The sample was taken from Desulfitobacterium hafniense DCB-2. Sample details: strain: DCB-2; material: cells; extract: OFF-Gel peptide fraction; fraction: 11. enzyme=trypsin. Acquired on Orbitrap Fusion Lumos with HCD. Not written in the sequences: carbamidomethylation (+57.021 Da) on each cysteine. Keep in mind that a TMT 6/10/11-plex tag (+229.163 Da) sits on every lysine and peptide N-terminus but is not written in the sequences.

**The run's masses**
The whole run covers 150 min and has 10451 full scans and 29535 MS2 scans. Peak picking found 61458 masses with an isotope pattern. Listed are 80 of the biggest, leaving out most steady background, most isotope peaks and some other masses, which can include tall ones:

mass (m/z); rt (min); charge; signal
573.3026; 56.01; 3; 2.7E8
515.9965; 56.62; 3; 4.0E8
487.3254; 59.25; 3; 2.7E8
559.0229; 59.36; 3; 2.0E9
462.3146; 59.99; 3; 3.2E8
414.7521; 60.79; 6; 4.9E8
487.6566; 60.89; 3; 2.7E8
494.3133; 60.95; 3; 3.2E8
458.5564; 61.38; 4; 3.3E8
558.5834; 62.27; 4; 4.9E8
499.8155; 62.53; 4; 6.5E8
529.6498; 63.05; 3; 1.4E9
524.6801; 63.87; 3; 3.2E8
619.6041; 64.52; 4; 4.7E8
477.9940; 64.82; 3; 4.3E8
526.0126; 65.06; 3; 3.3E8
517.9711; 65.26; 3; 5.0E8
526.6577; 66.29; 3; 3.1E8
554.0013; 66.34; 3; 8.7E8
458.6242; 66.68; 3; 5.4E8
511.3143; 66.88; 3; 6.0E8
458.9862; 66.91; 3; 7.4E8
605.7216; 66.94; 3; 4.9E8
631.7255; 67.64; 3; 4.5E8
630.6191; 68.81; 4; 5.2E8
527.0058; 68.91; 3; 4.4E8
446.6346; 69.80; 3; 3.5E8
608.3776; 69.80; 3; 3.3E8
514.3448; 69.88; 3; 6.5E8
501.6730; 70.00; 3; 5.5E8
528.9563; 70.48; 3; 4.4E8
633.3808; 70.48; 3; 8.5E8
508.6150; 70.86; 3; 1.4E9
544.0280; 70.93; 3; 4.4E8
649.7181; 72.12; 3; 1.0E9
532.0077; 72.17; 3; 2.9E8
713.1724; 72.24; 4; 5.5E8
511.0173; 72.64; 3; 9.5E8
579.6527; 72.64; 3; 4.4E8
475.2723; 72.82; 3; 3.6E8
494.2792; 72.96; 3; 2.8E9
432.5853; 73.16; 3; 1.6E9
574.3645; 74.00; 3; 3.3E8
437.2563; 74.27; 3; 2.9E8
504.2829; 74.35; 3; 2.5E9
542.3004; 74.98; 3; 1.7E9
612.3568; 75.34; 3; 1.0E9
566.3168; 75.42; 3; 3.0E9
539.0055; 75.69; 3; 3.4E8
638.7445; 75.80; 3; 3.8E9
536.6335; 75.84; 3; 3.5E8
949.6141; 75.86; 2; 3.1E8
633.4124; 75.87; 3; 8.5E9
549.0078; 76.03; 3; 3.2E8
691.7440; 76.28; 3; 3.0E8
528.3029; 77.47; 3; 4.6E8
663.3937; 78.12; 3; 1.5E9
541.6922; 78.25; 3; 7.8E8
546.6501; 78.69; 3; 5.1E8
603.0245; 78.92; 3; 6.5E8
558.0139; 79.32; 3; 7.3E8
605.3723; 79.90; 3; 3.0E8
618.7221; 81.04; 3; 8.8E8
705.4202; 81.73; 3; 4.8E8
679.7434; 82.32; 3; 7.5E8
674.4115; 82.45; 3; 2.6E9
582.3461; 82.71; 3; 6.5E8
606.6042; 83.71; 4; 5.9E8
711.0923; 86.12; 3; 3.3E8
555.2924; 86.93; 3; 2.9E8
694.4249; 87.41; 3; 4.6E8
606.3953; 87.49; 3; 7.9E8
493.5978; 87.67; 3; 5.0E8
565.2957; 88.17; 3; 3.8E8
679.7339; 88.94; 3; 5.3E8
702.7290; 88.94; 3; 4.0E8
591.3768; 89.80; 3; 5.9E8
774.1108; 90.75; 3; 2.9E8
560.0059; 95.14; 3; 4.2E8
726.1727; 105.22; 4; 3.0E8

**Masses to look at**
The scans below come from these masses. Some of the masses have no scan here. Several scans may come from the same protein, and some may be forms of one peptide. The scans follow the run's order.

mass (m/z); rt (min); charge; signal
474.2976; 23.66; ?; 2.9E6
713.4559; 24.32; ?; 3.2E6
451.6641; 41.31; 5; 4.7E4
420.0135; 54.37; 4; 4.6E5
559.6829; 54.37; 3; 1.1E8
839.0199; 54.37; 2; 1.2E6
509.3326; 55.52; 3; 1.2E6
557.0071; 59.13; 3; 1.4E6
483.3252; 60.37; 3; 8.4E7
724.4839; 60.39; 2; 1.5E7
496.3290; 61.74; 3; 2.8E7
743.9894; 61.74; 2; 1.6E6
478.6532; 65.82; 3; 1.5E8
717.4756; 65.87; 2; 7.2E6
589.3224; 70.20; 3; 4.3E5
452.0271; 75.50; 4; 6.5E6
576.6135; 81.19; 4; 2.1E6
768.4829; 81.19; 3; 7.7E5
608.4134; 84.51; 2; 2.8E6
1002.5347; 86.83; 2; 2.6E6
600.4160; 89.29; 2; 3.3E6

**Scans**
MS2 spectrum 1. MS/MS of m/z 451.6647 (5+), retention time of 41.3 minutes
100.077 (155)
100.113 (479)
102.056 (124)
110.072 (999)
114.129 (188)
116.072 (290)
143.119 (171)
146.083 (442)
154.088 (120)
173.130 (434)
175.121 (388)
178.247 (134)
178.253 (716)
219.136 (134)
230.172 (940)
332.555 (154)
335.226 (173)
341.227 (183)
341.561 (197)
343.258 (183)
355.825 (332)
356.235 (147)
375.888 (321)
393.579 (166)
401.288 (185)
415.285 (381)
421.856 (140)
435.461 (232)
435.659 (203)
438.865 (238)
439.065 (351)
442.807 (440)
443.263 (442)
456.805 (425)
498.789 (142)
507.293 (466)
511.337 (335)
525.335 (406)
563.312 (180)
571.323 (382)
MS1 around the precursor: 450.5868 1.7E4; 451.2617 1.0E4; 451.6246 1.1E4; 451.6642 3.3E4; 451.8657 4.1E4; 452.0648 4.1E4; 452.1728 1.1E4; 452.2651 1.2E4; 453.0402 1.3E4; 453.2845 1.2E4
Assigned peaks:
* 175.121 = y1 +R
* 335.226 = y3^2 +HK
* 443.263 = y5^2 +SE
* 507.293 = y6^2 +Q
* 571.323 = y7^2 +Q
* 343.258 = b1 +I
* 415.285 = b3^2 +EK
* 438.865 = parent-64^5
* 102.056 = Imm-E
* 110.072 = Imm-H
* 230.172 = intact tag
* 439.065 = parent-64^5 M+1
Best match: IEKM[Oxidation]HQQSEHKR [likely, 80%]

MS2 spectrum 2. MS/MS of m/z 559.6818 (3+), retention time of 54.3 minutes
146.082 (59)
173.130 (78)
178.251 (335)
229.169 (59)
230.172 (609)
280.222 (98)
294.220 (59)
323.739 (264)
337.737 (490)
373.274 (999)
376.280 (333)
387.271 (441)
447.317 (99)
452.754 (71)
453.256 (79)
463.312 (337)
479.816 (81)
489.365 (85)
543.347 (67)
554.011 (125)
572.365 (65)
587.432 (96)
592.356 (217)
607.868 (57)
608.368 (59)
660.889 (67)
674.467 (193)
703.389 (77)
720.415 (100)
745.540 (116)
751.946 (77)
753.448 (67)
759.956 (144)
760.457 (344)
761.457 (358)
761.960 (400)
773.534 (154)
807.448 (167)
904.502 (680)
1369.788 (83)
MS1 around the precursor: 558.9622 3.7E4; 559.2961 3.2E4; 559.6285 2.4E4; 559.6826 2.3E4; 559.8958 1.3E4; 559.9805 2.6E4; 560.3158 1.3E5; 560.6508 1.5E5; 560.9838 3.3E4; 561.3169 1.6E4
Assigned peaks:
* 376.280 = y1 +K
* 463.312 = y2 +S
* 592.356 = y3 +E
* 720.415 = y4 +Q
* 807.448 = y5 +S
* 904.502 = y6 +P
* 452.754 = y6^2
* 587.432 = b1 +K
* 294.220 = b1^2
* 674.467 = b2 +S
* 337.737 = b2^2
* 773.534 = b3 +V
* 387.271 = b3^2
* 543.347 = b6^2 +PSQ
* 607.868 = b7^2 +E
* 703.389 = y4-17
* 745.540 = a3
* 554.011 = parent-17^3
* 230.172 = intact tag
* 453.256 = y6^2 M+1
* 608.368 = b7^2 M+1
Best match: KSVPSQESK [near certain, 99%]

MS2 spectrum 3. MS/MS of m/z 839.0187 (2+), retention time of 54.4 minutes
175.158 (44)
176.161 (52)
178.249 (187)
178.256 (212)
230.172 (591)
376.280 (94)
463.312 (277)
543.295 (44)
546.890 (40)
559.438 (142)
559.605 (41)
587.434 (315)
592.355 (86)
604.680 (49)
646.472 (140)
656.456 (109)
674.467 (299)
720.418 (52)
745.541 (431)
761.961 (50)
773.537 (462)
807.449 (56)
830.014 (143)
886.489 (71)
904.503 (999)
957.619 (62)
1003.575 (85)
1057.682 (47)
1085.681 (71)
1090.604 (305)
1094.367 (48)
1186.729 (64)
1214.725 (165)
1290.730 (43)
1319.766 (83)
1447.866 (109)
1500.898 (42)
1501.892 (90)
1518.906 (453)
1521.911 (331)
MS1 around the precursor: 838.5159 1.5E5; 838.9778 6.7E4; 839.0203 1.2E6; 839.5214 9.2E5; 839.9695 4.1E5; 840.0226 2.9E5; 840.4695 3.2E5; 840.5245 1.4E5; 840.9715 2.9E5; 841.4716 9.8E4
The same neutral mass as scan 2, in a different charge state and at about the same time. Shared peaks include scan 2's b2, b3, y1, y2, y3, y4, y5 and y6.
Assigned peaks:
* 376.280 = y1 +K
* 463.312 = y2 +S
* 592.355 = y3 +E
* 720.418 = y4 +Q
* 807.449 = y5 +S
* 904.503 = y6 +P
* 1003.575 = y7 +V
* 1090.604 = y8 +S
* 587.434 = b1 +K
* 674.467 = b2 +S
* 773.537 = b3 +V
* 957.619 = b5 +PS
* 1085.681 = b6 +Q
* 1214.725 = b7 +E
* 886.489 = y6-18
* 656.456 = b2-18
* 559.438 = a1
* 646.472 = a2
* 745.541 = a3
* 1057.682 = a6
* 1186.729 = a7
* 830.014 = parent-18^2
* 230.172 = intact tag
Best match: KSVPSQESK [near certain, 99%]

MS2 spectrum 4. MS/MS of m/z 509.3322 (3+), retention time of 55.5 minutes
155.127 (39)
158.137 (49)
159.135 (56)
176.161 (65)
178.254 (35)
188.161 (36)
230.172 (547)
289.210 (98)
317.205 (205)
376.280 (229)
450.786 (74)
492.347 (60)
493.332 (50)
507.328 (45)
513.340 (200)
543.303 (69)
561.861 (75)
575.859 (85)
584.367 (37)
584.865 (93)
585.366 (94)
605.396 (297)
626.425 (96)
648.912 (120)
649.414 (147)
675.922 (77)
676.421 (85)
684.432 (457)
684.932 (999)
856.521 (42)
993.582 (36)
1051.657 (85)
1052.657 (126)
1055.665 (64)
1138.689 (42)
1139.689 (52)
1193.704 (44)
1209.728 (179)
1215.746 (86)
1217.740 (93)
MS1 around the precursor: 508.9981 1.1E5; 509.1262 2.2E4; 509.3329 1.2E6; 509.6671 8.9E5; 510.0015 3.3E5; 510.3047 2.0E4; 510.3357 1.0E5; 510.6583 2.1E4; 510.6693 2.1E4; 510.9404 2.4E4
Assigned peaks:
* 376.280 = y1 +K
* 513.340 = y2 +H
* 626.425 = y3 +L
* 492.347 = y4^2 +K
* 605.396 = y6^2 +PE
* 317.205 = b1 +S
* 543.303 = b3 +PE
* 450.786 = b4^2 +K
* 507.328 = b5^2 +L
* 575.859 = b6^2 +H
* 289.210 = a1
* 584.367 = internal-PEK
* 230.172 = intact tag
Best match: SPEKLHK [near certain, 99%]

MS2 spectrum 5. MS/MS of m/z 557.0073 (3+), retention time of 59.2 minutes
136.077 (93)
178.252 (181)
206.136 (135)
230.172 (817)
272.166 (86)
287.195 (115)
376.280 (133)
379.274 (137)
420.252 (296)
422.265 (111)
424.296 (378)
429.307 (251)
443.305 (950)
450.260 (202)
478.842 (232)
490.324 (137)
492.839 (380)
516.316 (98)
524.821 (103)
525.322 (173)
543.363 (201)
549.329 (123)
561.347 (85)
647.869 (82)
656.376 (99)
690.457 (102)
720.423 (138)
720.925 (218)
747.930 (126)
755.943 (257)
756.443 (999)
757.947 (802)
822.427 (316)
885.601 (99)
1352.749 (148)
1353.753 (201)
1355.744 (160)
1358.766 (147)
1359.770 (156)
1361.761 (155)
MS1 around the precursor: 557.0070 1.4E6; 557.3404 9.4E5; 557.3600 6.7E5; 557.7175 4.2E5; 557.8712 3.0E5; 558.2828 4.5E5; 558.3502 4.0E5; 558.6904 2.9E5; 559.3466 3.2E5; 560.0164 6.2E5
Assigned peaks:
* 376.280 = y1 +K
* 490.324 = y2 +N
* 424.296 = y3^2 +K
* 287.195 = b1 +G
* 450.260 = b2 +Y
* 549.329 = b3 +V
* 822.427 = b6 +SAD
* 422.265 = a2
* 136.077 = Imm-Y
* 230.172 = intact tag
Best match: GYVSADKNK [near certain, 99%]

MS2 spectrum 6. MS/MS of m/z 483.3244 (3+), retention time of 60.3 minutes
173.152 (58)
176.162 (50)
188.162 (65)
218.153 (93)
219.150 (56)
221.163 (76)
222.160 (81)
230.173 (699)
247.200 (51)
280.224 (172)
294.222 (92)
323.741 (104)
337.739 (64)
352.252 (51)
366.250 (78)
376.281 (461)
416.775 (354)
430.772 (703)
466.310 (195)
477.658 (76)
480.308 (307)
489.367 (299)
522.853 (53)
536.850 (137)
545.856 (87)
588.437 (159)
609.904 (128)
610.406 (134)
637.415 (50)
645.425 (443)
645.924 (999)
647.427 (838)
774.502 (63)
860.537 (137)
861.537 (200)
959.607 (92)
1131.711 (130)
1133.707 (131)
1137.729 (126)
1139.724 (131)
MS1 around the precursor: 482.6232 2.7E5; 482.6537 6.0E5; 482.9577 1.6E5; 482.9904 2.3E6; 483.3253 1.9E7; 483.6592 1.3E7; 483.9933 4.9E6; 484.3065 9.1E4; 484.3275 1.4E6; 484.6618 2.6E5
Assigned peaks:
* 376.281 = y1 +K
* 489.367 = y2 +I
* 588.437 = y3 +V
* 774.502 = y5 +GE
* 861.537 = y6 +S
* 294.222 = b1^2 +K
* 337.739 = b2^2 +S
* 366.250 = b3^2 +G
* 860.537 = b4 +E
* 430.772 = b4^2
* 959.607 = b5 +V
* 480.308 = b5^2
* 536.850 = b6^2 +I
* 230.173 = intact tag
Best match: KSGEVIK [very likely, 90%]

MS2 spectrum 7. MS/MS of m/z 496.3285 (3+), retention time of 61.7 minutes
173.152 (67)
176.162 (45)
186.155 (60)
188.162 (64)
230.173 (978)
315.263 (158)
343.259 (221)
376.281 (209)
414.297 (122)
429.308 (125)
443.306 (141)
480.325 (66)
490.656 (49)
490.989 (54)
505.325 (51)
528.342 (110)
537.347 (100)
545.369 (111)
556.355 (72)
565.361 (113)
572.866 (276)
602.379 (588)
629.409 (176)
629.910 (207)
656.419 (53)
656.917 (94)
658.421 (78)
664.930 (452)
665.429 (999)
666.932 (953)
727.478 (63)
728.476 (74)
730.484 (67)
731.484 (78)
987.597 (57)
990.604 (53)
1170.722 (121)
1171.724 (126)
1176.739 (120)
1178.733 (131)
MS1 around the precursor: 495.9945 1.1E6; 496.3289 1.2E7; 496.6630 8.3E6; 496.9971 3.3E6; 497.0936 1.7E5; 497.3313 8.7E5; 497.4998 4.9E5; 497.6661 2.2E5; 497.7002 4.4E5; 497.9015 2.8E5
Assigned peaks:
* 376.281 = y1 +K
* 505.325 = y2 +Q[Deamidated]
* 602.379 = y3 +P
* 480.325 = y4^2 +K
* 537.347 = y5^2 +N
* 572.866 = y6^2 +A
* 343.259 = b1 +L
* 414.297 = b2 +A
* 528.342 = b3 +N
* 443.306 = b4^2 +K
* 556.355 = b6^2 +PQ[Deamidated]
* 315.263 = a1
* 490.656 = parent-17^3
* 230.173 = intact tag
* 490.989 = parent-17^3 M+1
Best match: LANKPQ[Deamidated]K [near certain, 99%]

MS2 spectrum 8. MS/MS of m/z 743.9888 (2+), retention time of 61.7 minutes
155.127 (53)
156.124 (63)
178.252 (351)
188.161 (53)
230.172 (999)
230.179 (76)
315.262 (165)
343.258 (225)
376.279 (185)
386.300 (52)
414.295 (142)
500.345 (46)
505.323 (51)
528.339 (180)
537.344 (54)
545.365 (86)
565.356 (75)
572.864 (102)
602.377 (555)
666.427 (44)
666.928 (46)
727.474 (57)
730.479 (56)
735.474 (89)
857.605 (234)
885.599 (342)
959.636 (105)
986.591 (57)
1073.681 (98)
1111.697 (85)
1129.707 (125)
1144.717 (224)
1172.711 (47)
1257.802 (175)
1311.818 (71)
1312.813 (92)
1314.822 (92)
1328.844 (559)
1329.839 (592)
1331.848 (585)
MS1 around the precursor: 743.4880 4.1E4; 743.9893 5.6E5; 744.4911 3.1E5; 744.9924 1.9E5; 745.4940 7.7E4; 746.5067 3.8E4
The same neutral mass as scan 7, at another charge and at about the same time. Recurring here: scan 7's b1, b2, b3, y1, y2, y3, y5^2 and y6^2.
Assigned peaks:
* 376.279 = y1 +K
* 505.323 = y2 +Q[Deamidated]
* 602.377 = y3 +P
* 959.636 = y4 +K
* 1073.681 = y5 +N
* 537.344 = y5^2
* 1144.717 = y6 +A
* 572.864 = y6^2
* 343.258 = b1 +L
* 414.295 = b2 +A
* 528.339 = b3 +N
* 885.599 = b4 +K
* 1111.697 = b6 +PQ[Deamidated]
* 315.262 = a1
* 386.300 = a2
* 500.345 = a3
* 857.605 = a4
* 735.474 = parent-17^2
* 230.172 = intact tag
Best match: LANKPQ[Deamidated]K [near certain, 99%]

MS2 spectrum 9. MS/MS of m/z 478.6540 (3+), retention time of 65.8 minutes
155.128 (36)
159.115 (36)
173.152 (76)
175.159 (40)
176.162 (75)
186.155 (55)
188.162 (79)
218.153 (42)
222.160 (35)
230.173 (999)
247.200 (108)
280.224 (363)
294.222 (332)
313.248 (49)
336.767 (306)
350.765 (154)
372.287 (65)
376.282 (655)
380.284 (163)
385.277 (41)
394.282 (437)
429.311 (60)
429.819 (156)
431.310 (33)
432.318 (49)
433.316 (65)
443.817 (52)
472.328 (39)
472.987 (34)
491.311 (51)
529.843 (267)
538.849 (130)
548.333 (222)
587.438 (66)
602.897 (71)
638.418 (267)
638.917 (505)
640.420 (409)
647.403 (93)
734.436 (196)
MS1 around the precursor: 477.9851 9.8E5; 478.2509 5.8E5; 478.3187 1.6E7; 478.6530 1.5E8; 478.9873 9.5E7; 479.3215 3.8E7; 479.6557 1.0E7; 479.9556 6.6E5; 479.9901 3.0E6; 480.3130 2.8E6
Assigned peaks:
* 376.282 = y1 +K
* 491.311 = y2 +D
* 548.333 = y3 +G
* 647.403 = y4 +V
* 734.436 = y5 +S
* 587.438 = b1 +K
* 294.222 = b1^2
* 350.765 = b2^2 +I
* 394.282 = b3^2 +S
* 443.817 = b4^2 +V
* 472.328 = b5^2 +G
* 529.843 = b6^2 +D
* 385.277 = b3-18^2
* 230.173 = intact tag
Best match: KISVGDK [near certain, 99%]

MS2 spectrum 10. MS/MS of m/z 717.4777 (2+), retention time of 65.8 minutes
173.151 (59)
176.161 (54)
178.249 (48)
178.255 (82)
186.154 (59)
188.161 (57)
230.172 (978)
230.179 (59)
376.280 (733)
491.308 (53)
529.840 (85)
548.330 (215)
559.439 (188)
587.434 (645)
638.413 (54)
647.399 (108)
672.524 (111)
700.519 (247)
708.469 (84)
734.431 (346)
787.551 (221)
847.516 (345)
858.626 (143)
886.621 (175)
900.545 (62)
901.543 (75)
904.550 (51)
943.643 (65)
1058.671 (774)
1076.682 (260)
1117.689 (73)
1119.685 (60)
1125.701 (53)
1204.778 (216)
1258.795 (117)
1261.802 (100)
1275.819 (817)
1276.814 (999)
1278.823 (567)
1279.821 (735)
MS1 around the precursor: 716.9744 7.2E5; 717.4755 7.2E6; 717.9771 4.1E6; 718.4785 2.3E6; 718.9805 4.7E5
The same neutral mass as scan 9, at another charge and at about the same time. Shared peaks include that scan's b1, b6^2, y1, y2, y3, y4 and y5.
Assigned peaks:
* 376.280 = y1 +K
* 491.308 = y2 +D
* 548.330 = y3 +G
* 647.399 = y4 +V
* 734.431 = y5 +S
* 847.516 = y6 +I
* 587.434 = b1 +K
* 700.519 = b2 +I
* 787.551 = b3 +S
* 886.621 = b4 +V
* 943.643 = b5 +G
* 1058.671 = b6 +D
* 529.840 = b6^2
* 559.439 = a1
* 672.524 = a2
* 858.626 = a4
* 708.469 = parent-18^2
* 230.172 = intact tag
Best match: KISVGDK [near certain, 99%]

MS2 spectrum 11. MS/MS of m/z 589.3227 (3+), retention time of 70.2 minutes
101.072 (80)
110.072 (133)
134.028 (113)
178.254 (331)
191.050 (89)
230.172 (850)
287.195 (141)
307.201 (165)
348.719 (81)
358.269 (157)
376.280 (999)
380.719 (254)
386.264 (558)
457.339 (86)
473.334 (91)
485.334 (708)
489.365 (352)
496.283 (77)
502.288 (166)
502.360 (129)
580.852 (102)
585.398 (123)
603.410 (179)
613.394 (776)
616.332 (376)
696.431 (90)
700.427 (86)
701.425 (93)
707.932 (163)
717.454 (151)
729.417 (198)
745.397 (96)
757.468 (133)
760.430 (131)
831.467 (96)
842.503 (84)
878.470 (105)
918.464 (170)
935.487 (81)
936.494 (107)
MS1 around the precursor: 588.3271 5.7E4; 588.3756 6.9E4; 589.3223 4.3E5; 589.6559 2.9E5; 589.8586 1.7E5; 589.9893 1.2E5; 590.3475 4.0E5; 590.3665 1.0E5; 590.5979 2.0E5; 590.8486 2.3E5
Assigned peaks:
* 376.280 = y1 +K
* 489.365 = y2 +L
* 603.410 = y3 +N
* 878.470 = y5 +CN[Deamidated]
* 935.487 = y6 +G
* 287.195 = b1 +G
* 386.264 = b2 +V
* 485.334 = b3 +V
* 613.394 = b4 +Q
* 760.430 = b5 +M[Oxidation]
* 831.467 = b6 +A
* 585.398 = y3-18
* 700.427 = y4-18
* 918.464 = y6-17
* 696.431 = b5-64
* 358.269 = a2
* 457.339 = a3
* 101.072 = Imm-Q
* 230.172 = intact tag
Best match: GVVQM[Oxidation]AGCN[Deamidated]NLK [likely, 75%]

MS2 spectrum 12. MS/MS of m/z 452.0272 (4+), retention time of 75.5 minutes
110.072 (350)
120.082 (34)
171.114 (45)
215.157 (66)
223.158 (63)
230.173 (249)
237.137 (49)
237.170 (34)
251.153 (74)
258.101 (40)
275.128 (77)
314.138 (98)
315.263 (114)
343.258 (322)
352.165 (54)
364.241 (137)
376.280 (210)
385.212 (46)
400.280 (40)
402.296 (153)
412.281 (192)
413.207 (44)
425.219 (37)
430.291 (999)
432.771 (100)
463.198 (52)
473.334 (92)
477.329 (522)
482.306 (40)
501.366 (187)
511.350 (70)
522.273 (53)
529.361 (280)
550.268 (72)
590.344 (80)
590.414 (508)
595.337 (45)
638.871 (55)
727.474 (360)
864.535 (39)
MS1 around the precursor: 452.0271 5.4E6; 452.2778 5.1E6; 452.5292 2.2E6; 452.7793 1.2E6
Assigned peaks:
* 376.280 = y1 +K
* 477.329 = y2 +T
* 590.414 = y3 +L
* 727.474 = y4 +H
* 364.241 = y4^2
* 864.535 = y5 +H
* 432.771 = y5^2
* 482.306 = y6^2 +V
* 590.344 = y8^2 +TD
* 638.871 = y9^2 +P
* 343.258 = b1 +L
* 430.291 = b2 +S
* 529.361 = b3 +V
* 412.281 = b2-18
* 511.350 = b3-18
* 315.263 = a1
* 402.296 = a2
* 501.366 = a3
* 223.158 = internal-HL-28
* 237.137 = internal-VH
* 251.153 = internal-HL
* 275.128 = internal-HH
* 314.138 = internal-PTD
* 352.165 = internal-DVH
* 385.212 = internal-SVPT
* 413.207 = internal-VPTD
* 550.268 = internal-PTDVH
* 110.072 = Imm-H
* 230.173 = intact tag
Best match: LSVPTDVHHLTK [near certain, 99%]

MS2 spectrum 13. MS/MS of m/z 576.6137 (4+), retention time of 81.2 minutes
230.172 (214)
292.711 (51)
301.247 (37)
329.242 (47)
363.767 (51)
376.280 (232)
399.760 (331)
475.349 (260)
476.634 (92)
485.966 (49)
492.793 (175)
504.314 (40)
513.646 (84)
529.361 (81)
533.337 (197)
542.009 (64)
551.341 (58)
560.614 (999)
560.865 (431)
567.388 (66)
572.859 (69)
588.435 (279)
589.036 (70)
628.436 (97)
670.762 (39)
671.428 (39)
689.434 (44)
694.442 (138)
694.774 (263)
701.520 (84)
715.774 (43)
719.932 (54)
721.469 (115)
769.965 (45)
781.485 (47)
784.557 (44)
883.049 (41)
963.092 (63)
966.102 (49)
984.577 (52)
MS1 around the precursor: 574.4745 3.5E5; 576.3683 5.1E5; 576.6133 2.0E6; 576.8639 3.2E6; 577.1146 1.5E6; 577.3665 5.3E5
Assigned peaks:
* 376.280 = y1 +K
* 475.349 = y2 +V
* 588.435 = y3 +L
* 701.520 = y4 +I
* 329.242 = b1 +V
* 292.711 = b3^2 +VR
* 399.760 = b5^2 +VD
* 984.577 = b7 +AD
* 492.793 = b7^2
* 671.428 = b8^2 +K
* 485.966 = b9^3 +N
* 784.557 = y5-64
* 567.388 = b3-17
* 781.485 = b5-17
* 719.932 = b9-17^2
* 301.247 = a1
* 560.614 = parent-64^4
* 230.172 = intact tag
* 560.865 = parent-64^4 M+1
Best match: VVRVDADKNM[Oxidation]ILVK [near certain, 99%]

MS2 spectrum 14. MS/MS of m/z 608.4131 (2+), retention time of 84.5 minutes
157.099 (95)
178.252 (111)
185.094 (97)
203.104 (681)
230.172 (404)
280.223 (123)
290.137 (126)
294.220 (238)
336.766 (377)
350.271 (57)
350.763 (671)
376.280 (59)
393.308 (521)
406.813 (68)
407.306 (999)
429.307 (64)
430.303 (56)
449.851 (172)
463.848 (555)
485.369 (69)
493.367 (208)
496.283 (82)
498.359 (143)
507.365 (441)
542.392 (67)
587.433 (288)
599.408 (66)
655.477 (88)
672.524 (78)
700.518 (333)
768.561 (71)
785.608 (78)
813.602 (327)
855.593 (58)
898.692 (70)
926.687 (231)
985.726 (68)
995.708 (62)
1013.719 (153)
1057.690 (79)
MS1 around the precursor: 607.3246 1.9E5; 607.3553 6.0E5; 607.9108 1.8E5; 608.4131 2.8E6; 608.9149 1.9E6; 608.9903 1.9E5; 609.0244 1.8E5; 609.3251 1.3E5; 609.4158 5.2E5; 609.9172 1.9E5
Assigned peaks:
* 203.104 = y2 +PS
* 290.137 = y3 +S
* 587.433 = b1 +K
* 700.518 = b2 +L
* 813.602 = b3 +I
* 926.687 = b4 +L
* 463.848 = b4^2
* 1013.719 = b5 +S
* 507.365 = b5^2
* 185.094 = y2-18
* 995.708 = b5-18
* 498.359 = b5-18^2
* 672.524 = a2
* 785.608 = a3
* 898.692 = a4
* 985.726 = a5
* 599.408 = parent-18^2
* 230.172 = intact tag
Best match: KLILSPS [likely, 80%]

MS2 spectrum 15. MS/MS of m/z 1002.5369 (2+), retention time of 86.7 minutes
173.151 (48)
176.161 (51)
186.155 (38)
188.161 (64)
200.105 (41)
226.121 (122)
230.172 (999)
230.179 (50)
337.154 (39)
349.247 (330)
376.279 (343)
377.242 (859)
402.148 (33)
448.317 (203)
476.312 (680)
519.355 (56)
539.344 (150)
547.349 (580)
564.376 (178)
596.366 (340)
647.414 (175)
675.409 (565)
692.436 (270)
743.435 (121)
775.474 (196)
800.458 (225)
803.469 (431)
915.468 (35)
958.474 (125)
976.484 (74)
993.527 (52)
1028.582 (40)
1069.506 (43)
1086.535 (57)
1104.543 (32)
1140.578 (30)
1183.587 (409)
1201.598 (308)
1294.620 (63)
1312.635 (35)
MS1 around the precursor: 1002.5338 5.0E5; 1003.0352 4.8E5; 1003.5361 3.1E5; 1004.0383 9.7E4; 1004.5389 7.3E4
Assigned peaks: none
Best match: no reliable match

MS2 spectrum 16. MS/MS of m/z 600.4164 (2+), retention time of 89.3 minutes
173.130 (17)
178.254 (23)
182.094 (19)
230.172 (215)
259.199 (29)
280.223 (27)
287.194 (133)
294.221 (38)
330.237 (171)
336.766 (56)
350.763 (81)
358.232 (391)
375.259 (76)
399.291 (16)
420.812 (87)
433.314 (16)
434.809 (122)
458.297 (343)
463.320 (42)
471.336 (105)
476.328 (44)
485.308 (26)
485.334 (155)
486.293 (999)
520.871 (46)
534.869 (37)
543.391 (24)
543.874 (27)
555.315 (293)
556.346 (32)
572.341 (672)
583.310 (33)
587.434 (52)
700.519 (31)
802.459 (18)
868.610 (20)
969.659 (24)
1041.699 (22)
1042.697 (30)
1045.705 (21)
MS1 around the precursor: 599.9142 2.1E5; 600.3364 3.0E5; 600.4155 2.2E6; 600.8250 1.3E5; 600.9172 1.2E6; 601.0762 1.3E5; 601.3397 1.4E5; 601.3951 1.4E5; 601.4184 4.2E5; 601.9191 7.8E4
Assigned peaks:
* 587.434 = b1 +K
* 700.519 = b2 +L
* 868.610 = b4 +PA
* 434.809 = b4^2
* 969.659 = b5 +T
* 485.334 = b5^2
* 534.869 = b6^2 +V
* 476.328 = b5-18^2
* 230.172 = intact tag
Best match: KLPATVL [toss-up, 55%]

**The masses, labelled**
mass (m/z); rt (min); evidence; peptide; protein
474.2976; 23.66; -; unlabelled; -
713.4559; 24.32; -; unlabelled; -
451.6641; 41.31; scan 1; IEKM[Oxidation]HQQSEHKR (uncertain); nadE, if the peptide is right
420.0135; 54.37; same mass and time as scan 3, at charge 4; KSVPSQESK; infB
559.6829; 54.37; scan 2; KSVPSQESK; infB
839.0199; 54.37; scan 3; KSVPSQESK; infB
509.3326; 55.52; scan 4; SPEKLHK; Carbon monoxide dehydrogenase (B8FXA3)
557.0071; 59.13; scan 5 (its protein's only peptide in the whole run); GYVSADKNK; rpoA (rests on one peptide)
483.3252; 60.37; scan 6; KSGEVIK; infB
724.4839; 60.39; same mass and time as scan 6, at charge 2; KSGEVIK; infB
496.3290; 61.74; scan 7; LANKPQ[Deamidated]K; rplC
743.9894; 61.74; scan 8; LANKPQ[Deamidated]K; rplC
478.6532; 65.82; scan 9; KISVGDK; rpoB
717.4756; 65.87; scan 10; KISVGDK; rpoB
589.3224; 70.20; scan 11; GVVQM[Oxidation]AGCN[Deamidated]NLK (uncertain); Carbon monoxide dehydrogenase (B8FXA3), if the peptide is right
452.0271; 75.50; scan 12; LSVPTDVHHLTK; rpoB
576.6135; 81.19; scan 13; VVRVDADKNM[Oxidation]ILVK; rplC
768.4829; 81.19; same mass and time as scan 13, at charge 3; VVRVDADKNM[Oxidation]ILVK; rplC
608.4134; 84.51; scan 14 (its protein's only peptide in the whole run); KLILSPS (uncertain); Transcriptional regulator, MarR family (B8FVK9), if the peptide is right (rests on one peptide)
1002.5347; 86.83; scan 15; unlabelled; -
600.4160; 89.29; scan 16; KLPATVL (uncertain); rpoB, if the peptide is right

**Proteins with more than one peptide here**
- Scans 2, 3 and 6: 2 peptides of Translation initiation factor IF-2 (infB, Q24UI6). These scans cover residues 63-71 and 411-417 of its 971 residues.
- Scans 7, 8 and 13: 2 peptides of Large ribosomal subunit protein uL3 (rplC, Q250N2). These scans cover residues 63-69 and 179-192 of its 212 residues.
- Scans 9, 10 and 12: 2 peptides of DNA-directed RNA polymerase subunit beta (rpoB, B8G1V8). These scans cover residues 279-290 and 820-826 of its 1115 residues. Scan 16 may belong here too.